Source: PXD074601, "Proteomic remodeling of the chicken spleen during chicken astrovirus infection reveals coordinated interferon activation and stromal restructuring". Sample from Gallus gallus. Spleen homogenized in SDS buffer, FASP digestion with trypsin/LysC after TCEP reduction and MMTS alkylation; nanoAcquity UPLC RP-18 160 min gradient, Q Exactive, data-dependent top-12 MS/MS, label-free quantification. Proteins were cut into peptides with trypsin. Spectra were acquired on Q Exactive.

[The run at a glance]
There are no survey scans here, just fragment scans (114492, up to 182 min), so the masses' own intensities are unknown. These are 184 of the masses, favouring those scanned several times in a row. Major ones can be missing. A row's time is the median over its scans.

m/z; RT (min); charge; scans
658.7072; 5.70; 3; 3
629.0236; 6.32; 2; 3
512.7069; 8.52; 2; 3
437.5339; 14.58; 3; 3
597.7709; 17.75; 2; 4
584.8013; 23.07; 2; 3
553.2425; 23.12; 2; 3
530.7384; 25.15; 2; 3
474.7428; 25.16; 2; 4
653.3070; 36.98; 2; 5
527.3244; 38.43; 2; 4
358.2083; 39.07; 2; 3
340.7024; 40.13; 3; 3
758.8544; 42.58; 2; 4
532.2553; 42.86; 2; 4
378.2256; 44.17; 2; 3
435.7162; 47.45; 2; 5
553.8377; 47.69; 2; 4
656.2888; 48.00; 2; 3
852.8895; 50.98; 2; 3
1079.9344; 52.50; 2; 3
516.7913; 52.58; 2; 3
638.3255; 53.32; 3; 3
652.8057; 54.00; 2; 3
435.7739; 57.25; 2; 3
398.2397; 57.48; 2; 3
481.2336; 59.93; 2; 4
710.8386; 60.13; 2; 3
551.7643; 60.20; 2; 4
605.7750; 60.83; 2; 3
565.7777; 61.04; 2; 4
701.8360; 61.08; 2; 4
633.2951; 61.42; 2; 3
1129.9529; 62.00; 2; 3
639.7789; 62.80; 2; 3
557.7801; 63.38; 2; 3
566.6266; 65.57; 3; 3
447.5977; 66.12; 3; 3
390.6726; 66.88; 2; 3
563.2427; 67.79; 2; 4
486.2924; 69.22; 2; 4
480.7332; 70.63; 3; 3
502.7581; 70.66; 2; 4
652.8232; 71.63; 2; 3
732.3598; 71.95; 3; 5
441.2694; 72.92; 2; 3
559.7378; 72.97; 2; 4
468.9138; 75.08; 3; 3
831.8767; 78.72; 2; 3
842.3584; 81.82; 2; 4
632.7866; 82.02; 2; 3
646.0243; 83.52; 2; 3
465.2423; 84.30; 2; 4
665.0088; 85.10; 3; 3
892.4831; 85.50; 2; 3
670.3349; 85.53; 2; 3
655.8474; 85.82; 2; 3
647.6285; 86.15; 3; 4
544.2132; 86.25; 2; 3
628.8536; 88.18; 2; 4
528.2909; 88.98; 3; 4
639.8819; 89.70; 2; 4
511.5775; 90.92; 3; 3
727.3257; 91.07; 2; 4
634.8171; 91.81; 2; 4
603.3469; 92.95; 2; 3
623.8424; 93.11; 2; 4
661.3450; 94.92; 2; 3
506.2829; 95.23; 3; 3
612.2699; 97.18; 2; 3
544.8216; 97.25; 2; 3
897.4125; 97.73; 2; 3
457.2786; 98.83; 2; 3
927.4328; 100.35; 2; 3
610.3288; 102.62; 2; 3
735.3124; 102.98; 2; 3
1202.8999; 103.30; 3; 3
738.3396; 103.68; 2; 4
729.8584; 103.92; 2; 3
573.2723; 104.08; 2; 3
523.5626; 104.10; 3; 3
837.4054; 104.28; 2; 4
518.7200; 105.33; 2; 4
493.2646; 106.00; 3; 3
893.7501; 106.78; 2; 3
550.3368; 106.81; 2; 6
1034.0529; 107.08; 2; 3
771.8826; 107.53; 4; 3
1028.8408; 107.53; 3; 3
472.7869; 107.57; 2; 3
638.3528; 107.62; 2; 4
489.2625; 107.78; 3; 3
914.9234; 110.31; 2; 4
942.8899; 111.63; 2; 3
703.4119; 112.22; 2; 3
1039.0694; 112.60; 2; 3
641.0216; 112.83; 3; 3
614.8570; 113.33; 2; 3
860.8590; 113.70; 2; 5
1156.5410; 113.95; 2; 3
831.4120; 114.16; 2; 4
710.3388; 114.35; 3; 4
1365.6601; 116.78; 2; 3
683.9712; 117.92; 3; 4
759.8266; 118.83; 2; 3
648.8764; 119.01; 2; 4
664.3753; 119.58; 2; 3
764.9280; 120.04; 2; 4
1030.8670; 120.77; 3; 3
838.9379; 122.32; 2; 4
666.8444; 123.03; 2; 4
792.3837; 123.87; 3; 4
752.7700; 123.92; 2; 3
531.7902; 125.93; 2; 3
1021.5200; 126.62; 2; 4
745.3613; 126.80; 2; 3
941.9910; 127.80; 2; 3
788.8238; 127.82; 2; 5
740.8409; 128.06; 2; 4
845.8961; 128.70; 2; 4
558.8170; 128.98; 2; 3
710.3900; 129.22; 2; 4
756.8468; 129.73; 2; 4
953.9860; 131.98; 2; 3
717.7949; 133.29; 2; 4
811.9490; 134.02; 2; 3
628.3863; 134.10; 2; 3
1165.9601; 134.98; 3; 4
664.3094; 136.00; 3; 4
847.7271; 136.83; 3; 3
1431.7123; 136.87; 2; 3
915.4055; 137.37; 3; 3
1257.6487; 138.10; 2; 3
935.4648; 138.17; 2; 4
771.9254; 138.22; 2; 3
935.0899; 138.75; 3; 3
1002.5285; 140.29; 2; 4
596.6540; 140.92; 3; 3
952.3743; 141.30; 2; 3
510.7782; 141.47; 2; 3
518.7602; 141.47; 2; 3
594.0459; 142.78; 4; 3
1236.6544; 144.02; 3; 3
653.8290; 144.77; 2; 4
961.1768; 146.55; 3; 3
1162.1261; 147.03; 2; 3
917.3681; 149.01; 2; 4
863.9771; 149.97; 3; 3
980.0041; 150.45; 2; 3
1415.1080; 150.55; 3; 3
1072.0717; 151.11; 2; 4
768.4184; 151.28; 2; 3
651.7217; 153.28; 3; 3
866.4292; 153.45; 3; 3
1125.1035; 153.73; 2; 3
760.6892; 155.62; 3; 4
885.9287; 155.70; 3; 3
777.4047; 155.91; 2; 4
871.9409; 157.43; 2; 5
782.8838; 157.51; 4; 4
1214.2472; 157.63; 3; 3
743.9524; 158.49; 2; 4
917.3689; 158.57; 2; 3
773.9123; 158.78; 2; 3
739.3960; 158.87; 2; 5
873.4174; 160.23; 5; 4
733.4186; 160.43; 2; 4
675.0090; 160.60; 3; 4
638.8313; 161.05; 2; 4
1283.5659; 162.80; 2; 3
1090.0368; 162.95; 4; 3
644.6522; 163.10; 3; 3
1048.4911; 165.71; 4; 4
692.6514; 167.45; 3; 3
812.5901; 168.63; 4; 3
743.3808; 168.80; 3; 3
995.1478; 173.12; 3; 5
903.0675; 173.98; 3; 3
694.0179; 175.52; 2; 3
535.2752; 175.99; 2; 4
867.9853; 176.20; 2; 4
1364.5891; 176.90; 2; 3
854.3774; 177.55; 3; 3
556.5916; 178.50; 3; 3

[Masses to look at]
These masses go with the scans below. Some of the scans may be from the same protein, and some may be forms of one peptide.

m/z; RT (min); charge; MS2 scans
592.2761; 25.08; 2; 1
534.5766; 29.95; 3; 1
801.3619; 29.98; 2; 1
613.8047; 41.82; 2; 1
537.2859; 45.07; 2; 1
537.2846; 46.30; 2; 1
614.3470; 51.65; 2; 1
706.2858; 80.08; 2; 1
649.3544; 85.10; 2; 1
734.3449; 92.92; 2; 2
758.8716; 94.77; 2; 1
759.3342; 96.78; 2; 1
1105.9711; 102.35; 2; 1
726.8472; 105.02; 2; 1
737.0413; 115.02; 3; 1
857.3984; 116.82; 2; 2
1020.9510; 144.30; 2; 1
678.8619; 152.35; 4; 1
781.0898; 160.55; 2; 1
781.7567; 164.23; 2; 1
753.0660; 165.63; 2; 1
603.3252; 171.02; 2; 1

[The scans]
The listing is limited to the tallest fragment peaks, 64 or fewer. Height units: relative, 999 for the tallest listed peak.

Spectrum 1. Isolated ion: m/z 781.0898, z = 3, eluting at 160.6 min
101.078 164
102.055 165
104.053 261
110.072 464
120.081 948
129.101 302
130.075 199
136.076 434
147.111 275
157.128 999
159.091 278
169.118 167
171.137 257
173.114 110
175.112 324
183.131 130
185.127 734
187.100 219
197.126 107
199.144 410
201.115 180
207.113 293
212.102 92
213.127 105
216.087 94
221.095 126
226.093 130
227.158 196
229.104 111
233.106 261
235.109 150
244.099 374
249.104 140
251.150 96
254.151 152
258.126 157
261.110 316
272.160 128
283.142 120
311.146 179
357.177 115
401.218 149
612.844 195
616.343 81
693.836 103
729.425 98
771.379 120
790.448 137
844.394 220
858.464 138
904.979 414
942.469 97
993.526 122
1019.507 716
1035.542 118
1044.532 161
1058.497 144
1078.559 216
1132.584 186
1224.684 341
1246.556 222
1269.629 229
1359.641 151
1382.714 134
Candidates:
* AISFIGNGVVIHLPGLFEEAEK isolated at M+1 | probable, 85%
Explained peaks:
102.055 immonium E
110.072 immonium H
120.081 immonium F
129.101 y(1)-H2O
147.111 y(1)
185.127 b(2)
254.151 b(3)-H2O
272.160 b(3)
401.218 b(4)-H2O
729.425 b(15)-H2O++
904.979 y(17)++
1019.507 y(9)
1078.559 y(20)++
1132.584 y(10)
1269.629 y(11)
1382.714 y(12)

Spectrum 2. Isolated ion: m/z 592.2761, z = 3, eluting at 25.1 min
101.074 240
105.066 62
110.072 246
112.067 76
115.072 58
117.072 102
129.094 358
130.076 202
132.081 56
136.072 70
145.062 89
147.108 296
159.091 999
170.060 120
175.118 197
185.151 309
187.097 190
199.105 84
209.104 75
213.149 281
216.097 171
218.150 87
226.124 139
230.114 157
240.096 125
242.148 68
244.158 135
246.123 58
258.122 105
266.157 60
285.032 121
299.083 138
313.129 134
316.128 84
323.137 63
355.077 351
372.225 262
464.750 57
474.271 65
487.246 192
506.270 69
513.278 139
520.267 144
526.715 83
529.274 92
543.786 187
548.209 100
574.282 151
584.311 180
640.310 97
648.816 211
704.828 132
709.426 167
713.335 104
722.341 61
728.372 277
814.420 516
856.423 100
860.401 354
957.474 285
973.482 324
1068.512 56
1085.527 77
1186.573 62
Candidates:
* GSWEQTQTQSQTQHK isolated at M+1 | secure, 99%
Explained peaks:
110.072 immonium H
145.062 b(2)
159.091 immonium W
313.129 b(3)-H2O
513.278 y(4)
648.816 y(11)-H2O++
713.335 y(12)-H2O++
722.341 y(12)++
728.372 y(6)
856.423 y(7)
957.474 y(8)
1068.512 y(9)-NH3
1085.527 y(9)
1186.573 y(10)

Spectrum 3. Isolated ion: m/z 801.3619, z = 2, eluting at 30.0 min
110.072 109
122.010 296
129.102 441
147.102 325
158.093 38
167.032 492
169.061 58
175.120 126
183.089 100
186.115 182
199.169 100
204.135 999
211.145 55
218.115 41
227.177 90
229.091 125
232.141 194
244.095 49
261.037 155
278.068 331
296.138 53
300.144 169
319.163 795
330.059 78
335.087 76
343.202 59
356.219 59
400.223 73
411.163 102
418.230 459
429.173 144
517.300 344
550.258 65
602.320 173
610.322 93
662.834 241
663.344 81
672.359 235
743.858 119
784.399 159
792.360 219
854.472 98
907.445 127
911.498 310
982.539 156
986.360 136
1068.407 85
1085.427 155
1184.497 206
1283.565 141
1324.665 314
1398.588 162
Candidates:
* C[Methylthio]QGGNNAGHTVVVDGK | secure, 99%
Explained peaks:
110.072 immonium H
122.010 a(1)
129.102 y(1)-H2O
204.135 y(2)
261.037 b(2)-NH3
296.138 int GHT
319.163 y(3)
335.087 b(3)
400.223 y(4)-H2O
418.230 y(4)
517.300 y(5)
662.834 y(14)++
792.360 prec-H2O++
854.472 y(8)
911.498 y(9)
982.539 y(10)
986.360 b(10)
1068.407 b(11)-NH3
1085.427 b(11)
1184.497 b(12)
1283.565 b(13)
1324.665 y(14)
1398.588 b(14)

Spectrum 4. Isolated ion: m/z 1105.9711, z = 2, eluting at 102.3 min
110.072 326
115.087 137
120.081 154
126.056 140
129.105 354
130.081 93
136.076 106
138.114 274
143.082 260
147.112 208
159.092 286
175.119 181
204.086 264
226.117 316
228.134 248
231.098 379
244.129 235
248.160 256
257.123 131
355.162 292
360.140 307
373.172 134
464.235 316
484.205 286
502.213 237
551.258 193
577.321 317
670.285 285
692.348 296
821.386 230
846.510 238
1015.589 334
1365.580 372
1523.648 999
Candidates:
* AATEEWGTEDWNEDLSETK | secure, 99%
Explained peaks:
115.087 a(2)
143.082 b(2)
147.112 y(1)
159.092 immonium W
226.117 b(3)-H2O
231.098 int TE
244.129 b(3)
248.160 y(2)
355.162 b(4)-H2O
360.140 int TEE
373.172 b(4)
464.235 y(4)
484.205 b(5)-H2O
502.213 b(5)
577.321 y(5)
670.285 b(6)-H2O
692.348 y(6)
821.386 y(7)
1365.580 y(11)
1523.648 y(13)

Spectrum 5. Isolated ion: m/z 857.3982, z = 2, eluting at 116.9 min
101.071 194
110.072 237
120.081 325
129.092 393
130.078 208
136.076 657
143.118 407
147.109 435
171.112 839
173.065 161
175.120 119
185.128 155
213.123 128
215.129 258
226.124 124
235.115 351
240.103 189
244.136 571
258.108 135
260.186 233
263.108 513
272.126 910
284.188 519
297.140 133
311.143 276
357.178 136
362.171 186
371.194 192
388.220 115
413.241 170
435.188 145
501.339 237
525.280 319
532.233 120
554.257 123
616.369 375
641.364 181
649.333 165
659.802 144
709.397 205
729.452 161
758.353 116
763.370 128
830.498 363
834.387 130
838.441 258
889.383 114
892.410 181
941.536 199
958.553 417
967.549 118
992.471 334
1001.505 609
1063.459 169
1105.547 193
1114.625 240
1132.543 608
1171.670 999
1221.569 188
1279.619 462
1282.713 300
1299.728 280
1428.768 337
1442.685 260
Candidates:
* DGVYFMYEALHGSPK | secure, 99%
Explained peaks:
110.072 immonium H
120.081 immonium F
136.076 immonium Y
272.126 b(3)
371.194 y(4)-NH3
388.220 y(4)
435.188 b(4)
525.280 y(5)
709.397 y(7)
838.441 y(8)
1001.505 y(9)
1132.543 y(10)
1279.619 y(11)
1442.685 y(12)
Apparently also in the isolation window: AVIEQGGVQTIDQLIK, 2+, precursor 856.48. Ions: b(2) 171.112, b(4) 413.241, y(4) 501.339, y(5) 616.369, y(6) 729.452, y(7) 830.498, y(8) 958.553, y(11) 1171.670, y(12) 1299.728, y(13) 1428.768

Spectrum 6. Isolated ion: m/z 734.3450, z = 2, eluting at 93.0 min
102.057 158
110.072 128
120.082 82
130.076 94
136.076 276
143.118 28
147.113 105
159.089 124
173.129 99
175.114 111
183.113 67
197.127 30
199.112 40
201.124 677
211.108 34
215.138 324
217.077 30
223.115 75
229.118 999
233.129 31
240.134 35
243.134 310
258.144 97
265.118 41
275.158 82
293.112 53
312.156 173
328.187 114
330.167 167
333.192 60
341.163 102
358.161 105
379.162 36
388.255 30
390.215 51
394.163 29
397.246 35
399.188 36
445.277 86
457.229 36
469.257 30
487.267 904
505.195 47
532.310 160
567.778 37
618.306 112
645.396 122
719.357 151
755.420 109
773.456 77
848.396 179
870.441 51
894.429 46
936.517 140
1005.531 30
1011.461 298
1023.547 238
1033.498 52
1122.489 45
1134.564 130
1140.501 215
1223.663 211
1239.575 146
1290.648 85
Candidates:
* VEVEYETMPGWK | secure, 99%
Explained peaks:
136.076 immonium Y
147.113 y(1)
159.089 immonium W
201.124 a(2)
211.108 b(2)-H2O
229.118 b(2)
265.118 int EY-CO
293.112 int EY
328.187 b(3)
333.192 y(2)
341.163 int PGW
358.161 int EVE
390.215 y(3)
394.163 int YET
457.229 b(4)
469.257 y(4)-H2O
487.267 y(4)
618.306 y(5)
719.357 y(6)
848.396 y(7)
1011.461 y(8)
1122.489 y(9)-H2O
1140.501 y(9)
1239.575 y(10)
Apparently also in the isolation window: IESLSYQLSGLQK, 2+, precursor 733.40. Ions: b(2) 243.134, b(3) 330.167, y(3) 388.255, y(4) 445.277, y(5) 532.310, y(6) 645.396, y(7) 773.456, y(8) 936.517, y(9) 1023.547, y(11) 1223.663

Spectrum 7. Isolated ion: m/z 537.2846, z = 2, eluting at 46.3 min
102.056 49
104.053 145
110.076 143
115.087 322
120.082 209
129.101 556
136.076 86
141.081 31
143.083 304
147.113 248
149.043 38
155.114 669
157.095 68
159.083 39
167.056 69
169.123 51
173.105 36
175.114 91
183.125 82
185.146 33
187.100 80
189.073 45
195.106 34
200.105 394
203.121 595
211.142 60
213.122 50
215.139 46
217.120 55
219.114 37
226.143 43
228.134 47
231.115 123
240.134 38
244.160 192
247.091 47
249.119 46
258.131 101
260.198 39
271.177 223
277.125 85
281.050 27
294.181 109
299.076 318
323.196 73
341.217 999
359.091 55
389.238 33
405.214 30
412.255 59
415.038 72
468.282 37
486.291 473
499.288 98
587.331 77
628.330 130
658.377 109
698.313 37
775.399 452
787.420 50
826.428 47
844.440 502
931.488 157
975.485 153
Candidates:
* AAGVFESAPPK | secure, 99%
Explained peaks:
102.056 immonium E
115.087 a(2)
120.082 immonium F
129.101 y(1)-H2O
143.083 b(2)
147.113 y(1)
200.105 b(3)
228.134 int AGV
341.217 y(3)
412.255 y(4)
499.288 y(5)
628.330 y(6)
775.399 y(7)
931.488 y(9)

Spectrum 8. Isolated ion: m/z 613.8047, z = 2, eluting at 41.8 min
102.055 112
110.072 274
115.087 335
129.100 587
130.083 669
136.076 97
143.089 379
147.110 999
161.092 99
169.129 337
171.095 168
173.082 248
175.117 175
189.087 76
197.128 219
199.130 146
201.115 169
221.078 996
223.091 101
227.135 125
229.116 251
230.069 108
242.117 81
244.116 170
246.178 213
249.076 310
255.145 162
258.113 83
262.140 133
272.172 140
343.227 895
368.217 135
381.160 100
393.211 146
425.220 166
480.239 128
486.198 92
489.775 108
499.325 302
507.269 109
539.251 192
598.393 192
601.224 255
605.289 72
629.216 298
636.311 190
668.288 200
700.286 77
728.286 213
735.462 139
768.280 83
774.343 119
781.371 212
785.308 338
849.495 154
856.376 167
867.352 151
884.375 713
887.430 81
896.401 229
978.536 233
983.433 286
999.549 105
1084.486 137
Candidates:
* C[Methylthio]VENHVGVPVK | secure, 99%
Explained peaks:
102.055 immonium E
110.072 immonium H
221.078 a(2)
246.178 y(2)
249.076 b(2)
489.775 y(9)++
499.325 y(5)
598.393 y(6)
601.224 a(5)
605.289 prec-NH3++
629.216 b(5)
700.286 a(6)
728.286 b(6)
768.280 b(7)-NH3
785.308 b(7)
849.495 y(8)
856.376 a(8)
867.352 b(8)-NH3
884.375 b(8)
978.536 y(9)
Apparently also in the isolation window: AATSDLENYDK, 2+, precursor 613.78. Ions: y(2) 262.140, y(5) 668.288, y(6) 781.371, y(7) 896.401, y(8) 983.433, y(9) 1084.486

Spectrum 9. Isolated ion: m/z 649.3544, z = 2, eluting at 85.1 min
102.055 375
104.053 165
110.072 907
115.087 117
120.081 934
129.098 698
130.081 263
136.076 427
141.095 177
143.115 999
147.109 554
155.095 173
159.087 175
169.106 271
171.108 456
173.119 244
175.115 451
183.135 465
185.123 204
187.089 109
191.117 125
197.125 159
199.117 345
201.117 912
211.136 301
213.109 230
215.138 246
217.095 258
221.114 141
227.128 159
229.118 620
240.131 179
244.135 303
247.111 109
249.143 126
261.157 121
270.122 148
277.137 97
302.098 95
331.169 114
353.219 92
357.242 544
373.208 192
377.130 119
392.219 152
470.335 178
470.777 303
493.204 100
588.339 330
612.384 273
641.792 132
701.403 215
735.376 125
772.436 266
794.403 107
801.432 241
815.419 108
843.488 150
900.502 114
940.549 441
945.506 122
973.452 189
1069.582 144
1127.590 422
Candidates:
* VEEPAALAELQK | favoured, 65%
Explained peaks:
102.055 immonium E
229.118 b(2)
470.777 y(9)++
588.339 y(5)
843.488 y(8)
940.549 y(9)
1069.582 y(10)

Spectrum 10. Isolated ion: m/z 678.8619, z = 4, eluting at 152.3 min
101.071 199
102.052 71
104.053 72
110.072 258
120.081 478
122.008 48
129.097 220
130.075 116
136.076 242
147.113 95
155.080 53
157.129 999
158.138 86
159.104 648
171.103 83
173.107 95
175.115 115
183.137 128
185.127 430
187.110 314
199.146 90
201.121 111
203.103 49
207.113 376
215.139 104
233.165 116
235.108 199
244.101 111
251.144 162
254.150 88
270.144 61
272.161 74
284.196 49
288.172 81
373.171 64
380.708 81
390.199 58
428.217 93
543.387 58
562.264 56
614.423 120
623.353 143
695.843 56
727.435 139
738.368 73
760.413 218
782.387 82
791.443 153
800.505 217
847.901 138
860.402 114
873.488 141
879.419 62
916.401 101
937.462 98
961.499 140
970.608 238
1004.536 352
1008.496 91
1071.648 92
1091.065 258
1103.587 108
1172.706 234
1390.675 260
Candidates:
* AISFIGN[Deamidated]GVVIHLPGLFEEAEKNEK | favoured, 80%
Explained peaks:
110.072 immonium H
120.081 immonium F
147.113 y(1)
185.127 b(2)
254.150 b(3)-H2O
272.161 b(3)
373.171 y(3)-NH3
390.199 y(3)
562.264 y(9)++
695.843 y(12)++
1091.065 y(20)++
1390.675 y(12)

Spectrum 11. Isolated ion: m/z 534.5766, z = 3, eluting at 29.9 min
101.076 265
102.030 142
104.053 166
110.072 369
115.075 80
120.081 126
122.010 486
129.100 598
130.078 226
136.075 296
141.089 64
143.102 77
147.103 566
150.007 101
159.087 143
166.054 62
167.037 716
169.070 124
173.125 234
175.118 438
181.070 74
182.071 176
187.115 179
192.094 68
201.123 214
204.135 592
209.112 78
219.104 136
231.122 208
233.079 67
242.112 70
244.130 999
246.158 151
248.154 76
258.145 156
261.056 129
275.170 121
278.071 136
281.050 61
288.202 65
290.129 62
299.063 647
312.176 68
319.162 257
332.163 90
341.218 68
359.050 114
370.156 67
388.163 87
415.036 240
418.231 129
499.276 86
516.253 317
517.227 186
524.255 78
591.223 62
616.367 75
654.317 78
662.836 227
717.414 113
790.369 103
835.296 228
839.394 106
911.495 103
Same neutral mass as scan 3, in a different charge state and at about the same time. Recurring here: that scan's y(2), y(3), y(4), y(9) and y(14)++.
Candidates:
* C[Methylthio]QGGNNAGHTVVVDGK | probable, 90%
Explained peaks:
110.072 immonium H
122.010 a(1)
204.135 y(2)
319.162 y(3)
418.231 y(4)
616.367 y(6)
654.317 y(14)-NH3++
662.836 y(14)++
717.414 y(7)
911.495 y(9)

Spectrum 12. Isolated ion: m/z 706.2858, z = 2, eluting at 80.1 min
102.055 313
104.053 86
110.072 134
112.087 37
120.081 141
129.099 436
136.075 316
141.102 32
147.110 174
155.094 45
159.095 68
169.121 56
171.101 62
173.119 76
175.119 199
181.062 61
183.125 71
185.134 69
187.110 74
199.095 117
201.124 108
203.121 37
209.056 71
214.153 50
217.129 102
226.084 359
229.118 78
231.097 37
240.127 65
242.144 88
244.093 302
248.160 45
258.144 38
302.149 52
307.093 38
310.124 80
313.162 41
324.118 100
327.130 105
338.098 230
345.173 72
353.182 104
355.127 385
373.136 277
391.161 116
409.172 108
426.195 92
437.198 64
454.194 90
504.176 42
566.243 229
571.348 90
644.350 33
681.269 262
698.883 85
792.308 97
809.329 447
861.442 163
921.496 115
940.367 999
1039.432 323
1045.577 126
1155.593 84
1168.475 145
Candidates:
* ENEVMQDEIC[Methylthio]R | secure, 99%
Explained peaks:
102.055 a(1)
104.053 immonium M
112.087 immonium R-NH3
175.119 y(1)
201.124 int EV-CO
226.084 b(2)-H2O
229.118 int EV
244.093 b(2)
307.093 y(2)-NH3
324.118 y(2)
355.127 b(3)-H2O
373.136 b(3)
437.198 y(3)
454.194 b(4)-H2O
504.176 int MQDE
566.243 y(4)
681.269 y(5)
792.308 y(6)-NH3
809.329 y(6)
940.367 y(7)
1039.432 y(8)
1168.475 y(9)

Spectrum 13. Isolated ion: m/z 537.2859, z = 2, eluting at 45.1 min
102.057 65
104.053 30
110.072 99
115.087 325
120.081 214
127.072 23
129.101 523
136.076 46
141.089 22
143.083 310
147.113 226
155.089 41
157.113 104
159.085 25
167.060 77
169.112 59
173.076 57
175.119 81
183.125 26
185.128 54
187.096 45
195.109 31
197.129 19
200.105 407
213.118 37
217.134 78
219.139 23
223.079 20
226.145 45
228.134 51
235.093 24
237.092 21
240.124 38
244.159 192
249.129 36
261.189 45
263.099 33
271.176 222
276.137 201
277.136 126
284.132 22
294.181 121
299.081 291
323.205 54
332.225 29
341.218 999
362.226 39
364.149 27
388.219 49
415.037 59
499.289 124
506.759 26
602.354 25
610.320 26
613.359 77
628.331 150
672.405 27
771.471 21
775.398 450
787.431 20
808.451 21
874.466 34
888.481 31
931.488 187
Same precursor as scan 7. The peaks in common include that scan's b(2), b(3), y(1), y(3), y(5), y(6), y(7) and y(9).
Candidates:
* AAGVFESAPPK | secure, 99%
Explained peaks:
115.087 a(2)
120.081 immonium F
129.101 y(1)-H2O
143.083 b(2)
147.113 y(1)
200.105 b(3)
228.134 int AGV
323.205 y(3)-H2O
341.218 y(3)
364.149 int FES
499.289 y(5)
610.320 y(6)-H2O
628.331 y(6)
775.398 y(7)
874.466 y(8)
931.488 y(9)

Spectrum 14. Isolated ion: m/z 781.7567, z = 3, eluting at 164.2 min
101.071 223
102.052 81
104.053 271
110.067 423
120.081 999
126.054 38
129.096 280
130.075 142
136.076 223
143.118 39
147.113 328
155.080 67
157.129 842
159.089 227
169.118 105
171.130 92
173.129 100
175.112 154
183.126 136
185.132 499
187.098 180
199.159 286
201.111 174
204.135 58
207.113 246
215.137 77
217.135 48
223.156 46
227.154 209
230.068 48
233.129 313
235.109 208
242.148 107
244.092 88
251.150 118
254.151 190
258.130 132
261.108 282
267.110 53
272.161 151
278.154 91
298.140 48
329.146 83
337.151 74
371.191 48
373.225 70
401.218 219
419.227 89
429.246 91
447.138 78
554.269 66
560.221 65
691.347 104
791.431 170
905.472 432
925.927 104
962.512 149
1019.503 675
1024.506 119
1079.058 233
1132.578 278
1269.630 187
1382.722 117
Candidates:
* AISFIGN[Deamidated]GVVIHLPGLFEEAEK isolated at M+2 | probable, 90%
Explained peaks:
120.081 immonium F
147.113 y(1)
185.132 b(2)
254.151 b(3)-H2O
272.161 b(3)
329.146 int GN[Deamidated]GV
371.191 int N[Deamidated]GVV
401.218 b(4)-H2O
419.227 b(4)
905.472 y(17)++
1019.503 y(9)
1079.058 y(20)++
1132.578 y(10)
1269.630 y(11)
1382.722 y(12)

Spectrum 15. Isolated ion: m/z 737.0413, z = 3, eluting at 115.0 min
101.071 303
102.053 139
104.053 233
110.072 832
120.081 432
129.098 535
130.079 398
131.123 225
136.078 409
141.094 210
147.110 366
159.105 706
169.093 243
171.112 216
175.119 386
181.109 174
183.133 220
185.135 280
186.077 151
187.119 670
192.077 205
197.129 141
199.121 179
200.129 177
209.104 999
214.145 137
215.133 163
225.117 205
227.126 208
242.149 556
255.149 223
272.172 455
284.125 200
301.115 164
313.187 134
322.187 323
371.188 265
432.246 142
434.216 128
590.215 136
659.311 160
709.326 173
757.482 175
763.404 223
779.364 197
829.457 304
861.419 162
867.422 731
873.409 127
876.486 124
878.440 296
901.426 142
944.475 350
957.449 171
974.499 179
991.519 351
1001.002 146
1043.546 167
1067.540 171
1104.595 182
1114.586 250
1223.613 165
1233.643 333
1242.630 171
Candidates:
* AHIVFDFHQAVDGLQEVQR | probable, 90%
Explained peaks:
101.071 immonium Q
110.072 immonium H
120.081 immonium F
175.119 y(1)
181.109 a(2)
209.104 b(2)
322.187 b(3)
829.457 y(7)
944.475 y(8)
1001.002 y(17)++
1043.546 y(9)
1114.586 y(10)
1242.630 y(11)

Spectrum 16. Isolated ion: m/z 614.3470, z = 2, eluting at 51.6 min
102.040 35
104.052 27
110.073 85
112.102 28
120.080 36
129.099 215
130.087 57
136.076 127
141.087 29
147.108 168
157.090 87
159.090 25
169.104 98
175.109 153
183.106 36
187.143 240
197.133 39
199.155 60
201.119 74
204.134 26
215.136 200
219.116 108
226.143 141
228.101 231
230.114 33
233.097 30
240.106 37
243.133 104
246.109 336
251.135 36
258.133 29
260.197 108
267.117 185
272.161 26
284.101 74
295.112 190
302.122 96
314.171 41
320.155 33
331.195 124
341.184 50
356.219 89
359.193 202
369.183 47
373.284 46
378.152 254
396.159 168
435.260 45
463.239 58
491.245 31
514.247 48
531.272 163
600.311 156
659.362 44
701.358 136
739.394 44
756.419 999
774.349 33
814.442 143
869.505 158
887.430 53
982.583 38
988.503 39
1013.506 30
Candidates:
* SSALLPKPQMR | secure, 99%
Explained peaks:
104.052 immonium M
228.101 b(3)-H2O
246.109 b(3)
272.161 int SAL
331.195 a(4)
341.184 b(4)-H2O
359.193 b(4)
435.260 y(7)++
514.247 y(4)-NH3
531.272 y(4)
659.362 y(5)
739.394 y(6)-NH3
756.419 y(6)
869.505 y(7)
982.583 y(8)

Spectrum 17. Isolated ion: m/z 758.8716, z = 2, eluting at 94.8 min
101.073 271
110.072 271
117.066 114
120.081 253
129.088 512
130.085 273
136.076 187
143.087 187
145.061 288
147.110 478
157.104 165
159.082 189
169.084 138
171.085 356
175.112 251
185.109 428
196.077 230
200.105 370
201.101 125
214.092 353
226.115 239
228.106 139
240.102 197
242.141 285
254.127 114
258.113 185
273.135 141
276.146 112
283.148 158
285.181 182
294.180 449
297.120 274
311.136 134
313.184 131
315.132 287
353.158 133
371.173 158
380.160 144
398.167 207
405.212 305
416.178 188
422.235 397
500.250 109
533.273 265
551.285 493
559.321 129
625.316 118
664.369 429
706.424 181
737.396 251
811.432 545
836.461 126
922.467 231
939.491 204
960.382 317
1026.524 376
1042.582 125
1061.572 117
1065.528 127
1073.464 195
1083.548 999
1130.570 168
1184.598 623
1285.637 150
Candidates:
* GSSTTGSQFLEQFK | probable, 90%
Explained peaks:
117.066 a(2)
120.081 immonium F
130.085 y(1)-NH3
145.061 b(2)
147.110 y(1)
294.180 y(2)
315.132 b(4)-H2O
405.212 y(3)-NH3
416.178 b(5)-H2O
422.235 y(3)
533.273 y(4)-H2O
551.285 y(4)
664.369 y(5)
811.432 y(6)
922.467 y(7)-NH3
939.491 y(7)
1026.524 y(8)
1065.528 y(9)-H2O
1083.548 y(9)
1184.598 y(10)
1285.637 y(11)

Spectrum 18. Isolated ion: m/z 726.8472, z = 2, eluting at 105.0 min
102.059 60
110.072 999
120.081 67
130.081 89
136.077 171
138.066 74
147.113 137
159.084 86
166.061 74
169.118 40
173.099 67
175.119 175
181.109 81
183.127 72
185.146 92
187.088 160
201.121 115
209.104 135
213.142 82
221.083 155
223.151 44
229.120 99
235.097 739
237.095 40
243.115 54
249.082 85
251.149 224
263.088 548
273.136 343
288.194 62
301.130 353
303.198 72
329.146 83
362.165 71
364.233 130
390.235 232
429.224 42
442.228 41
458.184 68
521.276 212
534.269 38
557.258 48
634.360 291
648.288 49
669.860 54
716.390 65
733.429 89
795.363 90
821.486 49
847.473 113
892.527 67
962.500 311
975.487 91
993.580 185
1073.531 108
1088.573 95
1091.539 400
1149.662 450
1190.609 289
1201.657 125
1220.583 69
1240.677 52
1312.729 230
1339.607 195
Candidates:
* IC[Methylthio]VEDNVLMSGVK | secure, 99%
Explained peaks:
147.113 y(1)
235.097 a(2)
263.088 b(2)
329.146 int DNV
390.235 y(4)
442.228 int DNVL
521.276 y(5)
634.360 y(6)
733.429 y(7)
847.473 y(8)
962.500 y(9)
1073.531 y(10)-H2O
1091.539 y(10)
1190.609 y(11)
1339.607 y(12)

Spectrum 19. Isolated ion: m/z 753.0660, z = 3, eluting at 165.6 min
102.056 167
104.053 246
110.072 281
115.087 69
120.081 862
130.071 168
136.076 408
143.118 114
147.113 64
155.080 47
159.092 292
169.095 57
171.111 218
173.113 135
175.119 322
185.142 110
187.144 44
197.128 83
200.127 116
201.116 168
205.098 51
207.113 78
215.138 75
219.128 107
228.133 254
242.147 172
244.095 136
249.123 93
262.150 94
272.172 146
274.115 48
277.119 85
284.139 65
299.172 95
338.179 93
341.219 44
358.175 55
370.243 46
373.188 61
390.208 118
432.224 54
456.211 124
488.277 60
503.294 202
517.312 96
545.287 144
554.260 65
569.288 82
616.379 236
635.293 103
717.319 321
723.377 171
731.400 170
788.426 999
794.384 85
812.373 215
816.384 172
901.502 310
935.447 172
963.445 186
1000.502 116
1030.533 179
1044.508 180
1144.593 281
Candidates:
* VGIGAFPTEQINEIGDLLQSR | secure, 99%
Explained peaks:
102.056 immonium E
120.081 immonium F
175.119 y(1)
228.133 int GIG
242.147 int IGA
262.150 y(2)
299.172 int GIGA
373.188 y(3)-NH3
390.208 y(3)
456.211 int PTEQ
503.294 y(4)
569.288 int PTEQI
616.379 y(5)
731.400 y(6)
788.426 y(7)
901.502 y(8)
1000.502 b(10)
1030.533 y(9)
1144.593 y(10)

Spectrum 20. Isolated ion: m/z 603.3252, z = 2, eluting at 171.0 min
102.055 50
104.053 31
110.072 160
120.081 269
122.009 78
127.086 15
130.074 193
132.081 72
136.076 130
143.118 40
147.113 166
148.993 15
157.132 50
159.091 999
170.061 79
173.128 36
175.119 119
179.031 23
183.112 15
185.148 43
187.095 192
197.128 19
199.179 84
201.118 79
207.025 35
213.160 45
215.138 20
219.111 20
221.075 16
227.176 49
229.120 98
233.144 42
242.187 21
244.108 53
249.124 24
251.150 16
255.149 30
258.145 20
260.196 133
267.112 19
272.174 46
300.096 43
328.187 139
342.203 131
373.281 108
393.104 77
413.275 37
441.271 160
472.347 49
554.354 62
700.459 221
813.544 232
Candidates:
* C[Methylthio]GWLDLVILK | secure, 99%
Explained peaks:
122.009 a(1)
147.113 y(1)
159.091 immonium W
179.031 a(2)
199.179 int IL-CO
207.025 b(2)
213.160 int LV
227.176 int IL
229.120 int LD
242.187 y(2)-H2O
244.108 int GW
260.196 y(2)
328.187 int DLV
342.203 int LDL
373.281 y(3)
393.104 b(3)
441.271 int LDLV
472.347 y(4)
700.459 y(6)
813.544 y(7)

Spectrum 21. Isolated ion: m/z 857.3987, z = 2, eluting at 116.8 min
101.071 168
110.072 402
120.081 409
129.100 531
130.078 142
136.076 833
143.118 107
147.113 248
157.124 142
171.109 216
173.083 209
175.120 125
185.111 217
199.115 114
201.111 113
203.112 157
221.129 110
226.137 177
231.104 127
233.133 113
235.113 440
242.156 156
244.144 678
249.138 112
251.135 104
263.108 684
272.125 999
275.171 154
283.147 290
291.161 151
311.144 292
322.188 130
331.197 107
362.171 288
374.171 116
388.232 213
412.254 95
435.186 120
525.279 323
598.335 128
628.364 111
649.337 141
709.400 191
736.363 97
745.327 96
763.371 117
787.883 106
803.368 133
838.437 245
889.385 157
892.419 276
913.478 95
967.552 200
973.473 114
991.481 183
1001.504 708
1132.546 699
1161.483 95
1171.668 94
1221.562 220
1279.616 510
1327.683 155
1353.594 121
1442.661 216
Same precursor as scan 5 and at about the same time. Shared peaks include scan 5's b(3), b(4), y(5), y(7), y(8), y(9), y(10) and y(11).
Candidates:
* DGVYFMYEALHGSPK | secure, 99%
Explained peaks:
110.072 immonium H
120.081 immonium F
136.076 immonium Y
147.113 y(1)
272.125 b(3)
322.188 int ALH
331.197 y(3)
435.186 b(4)
525.279 y(5)
709.400 y(7)
838.437 y(8)
1001.504 y(9)
1132.546 y(10)
1279.616 y(11)

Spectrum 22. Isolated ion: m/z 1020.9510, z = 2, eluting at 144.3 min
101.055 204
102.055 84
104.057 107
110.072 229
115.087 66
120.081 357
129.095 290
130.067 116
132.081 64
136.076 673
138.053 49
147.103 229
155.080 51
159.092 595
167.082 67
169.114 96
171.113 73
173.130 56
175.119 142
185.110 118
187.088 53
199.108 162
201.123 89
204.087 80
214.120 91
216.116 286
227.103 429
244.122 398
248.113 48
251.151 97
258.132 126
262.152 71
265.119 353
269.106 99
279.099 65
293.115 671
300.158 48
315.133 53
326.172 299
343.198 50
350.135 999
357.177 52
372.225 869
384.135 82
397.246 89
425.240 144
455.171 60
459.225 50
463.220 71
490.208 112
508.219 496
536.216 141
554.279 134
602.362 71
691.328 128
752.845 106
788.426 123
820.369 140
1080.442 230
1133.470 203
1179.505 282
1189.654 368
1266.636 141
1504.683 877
Candidates:
* YEGWPEVVEMEGC[Methylthio]IPQK isolated at M+1 | secure, 99%
Explained peaks:
102.055 immonium E
136.076 immonium Y
159.092 immonium W
199.108 int PE-CO
227.103 int PE
265.119 a(2)
293.115 b(2)
326.172 int PEV
350.135 b(3)
372.225 y(3)
425.240 int PEVV
459.225 int VVEM
508.219 a(4)
536.216 b(4)
554.279 int PEVVE
691.328 y(6)
752.845 y(13)++
820.369 y(7)
1080.442 y(9)
1504.683 y(13)

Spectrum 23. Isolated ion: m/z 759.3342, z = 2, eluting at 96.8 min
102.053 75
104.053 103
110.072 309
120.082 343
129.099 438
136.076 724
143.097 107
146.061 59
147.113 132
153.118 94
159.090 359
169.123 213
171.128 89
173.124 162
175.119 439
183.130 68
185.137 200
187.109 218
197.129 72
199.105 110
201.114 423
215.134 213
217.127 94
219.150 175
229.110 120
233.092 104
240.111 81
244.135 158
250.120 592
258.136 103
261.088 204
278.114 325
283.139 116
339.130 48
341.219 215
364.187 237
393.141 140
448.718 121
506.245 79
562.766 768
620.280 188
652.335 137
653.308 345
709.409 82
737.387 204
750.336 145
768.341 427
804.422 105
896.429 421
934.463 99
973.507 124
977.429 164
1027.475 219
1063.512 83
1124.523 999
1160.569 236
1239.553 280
Candidates:
* NYDPMKDFEAMR isolated at M+1 | secure, 99%
Explained peaks:
104.053 immonium M
120.082 immonium F
136.076 immonium Y
175.119 y(1)
250.120 a(2)
261.088 b(2)-NH3
278.114 b(2)
393.141 b(3)
448.718 y(7)++
506.245 y(4)
562.766 y(9)++
620.280 y(10)++
653.308 y(5)
768.341 y(6)
896.429 y(7)
1027.475 y(8)
1124.523 y(9)
1239.553 y(10)

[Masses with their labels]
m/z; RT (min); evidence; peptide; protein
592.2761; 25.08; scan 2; GSWEQTQTQSQTQHK isolated at M+1; UBAP2L
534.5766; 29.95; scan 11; C[Methylthio]QGGNNAGHTVVVDGK; ADSS1
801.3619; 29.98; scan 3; C[Methylthio]QGGNNAGHTVVVDGK; ADSS1
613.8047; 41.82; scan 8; C[Methylthio]VENHVGVPVK; ADSS1
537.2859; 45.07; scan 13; AAGVFESAPPK; COX6C
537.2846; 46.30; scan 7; AAGVFESAPPK; COX6C
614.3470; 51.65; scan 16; SSALLPKPQMR; COX6C
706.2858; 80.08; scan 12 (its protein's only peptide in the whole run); ENEVMQDEIC[Methylthio]R; MFAP5 (rests on one peptide)
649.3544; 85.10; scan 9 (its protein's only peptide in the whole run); VEEPAALAELQK (uncertain); ATPAF2, if the peptide is right (rests on one peptide)
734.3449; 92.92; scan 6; VEVEYETMPGWK; ADSS1
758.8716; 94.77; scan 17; GSSTTGSQFLEQFK; UBAP2L
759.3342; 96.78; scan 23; NYDPMKDFEAMR isolated at M+1; COX6C
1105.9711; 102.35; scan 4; AATEEWGTEDWNEDLSETK; UBAP2L
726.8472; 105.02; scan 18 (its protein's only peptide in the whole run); IC[Methylthio]VEDNVLMSGVK; FAM3C (rests on one peptide)
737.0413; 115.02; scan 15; AHIVFDFHQAVDGLQEVQR; ADSS1
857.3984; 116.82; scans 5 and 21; DGVYFMYEALHGSPK; ADSS1
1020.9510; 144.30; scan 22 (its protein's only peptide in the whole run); YEGWPEVVEMEGC[Methylthio]IPQK isolated at M+1; FAM3C (rests on one peptide)
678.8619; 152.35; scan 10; AISFIGN[Deamidated]GVVIHLPGLFEEAEKNEK (uncertain); ADSS1, if the peptide is right
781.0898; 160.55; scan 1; AISFIGNGVVIHLPGLFEEAEK isolated at M+1; ADSS1
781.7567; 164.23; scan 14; AISFIGN[Deamidated]GVVIHLPGLFEEAEK isolated at M+2; ADSS1
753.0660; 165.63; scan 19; VGIGAFPTEQINEIGDLLQSR; ADSS1
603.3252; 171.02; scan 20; C[Methylthio]GWLDLVILK; ADSS1

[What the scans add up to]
- Scans 1, 3, 5, 6, 8, 11, 14, 15, 19, 20 and 21: 8 peptides of Adenylosuccinate synthetase isozyme 1 (ADSS1, A0A8V0Z059). These scans cover residues 60-75, 91-112, 131-149, 231-245, 302-322, 336-345, 396-407 and 429-439 of its 454 residues. Scan 10 may belong here too.
- Scans 2, 4 and 17: 3 peptides of Ubiquitin associated protein 2 like (UBAP2L, H9L3J8). These scans cover residues 12-26, 264-282 and 379-392 of its 1113 residues.
- Scans 7, 13, 16 and 23: 3 peptides of Cytochrome c oxidase subunit 6C (COX6C, A0A8V0YCL9). These scans cover residues 27-37 and 80-102 of its 102 residues.
- Scans 18 and 22: 2 peptides of Family with sequence similarity 3, member C (FAM3C, E1BWA9). These scans cover residues 85-97 and 209-225 of its 227 residues.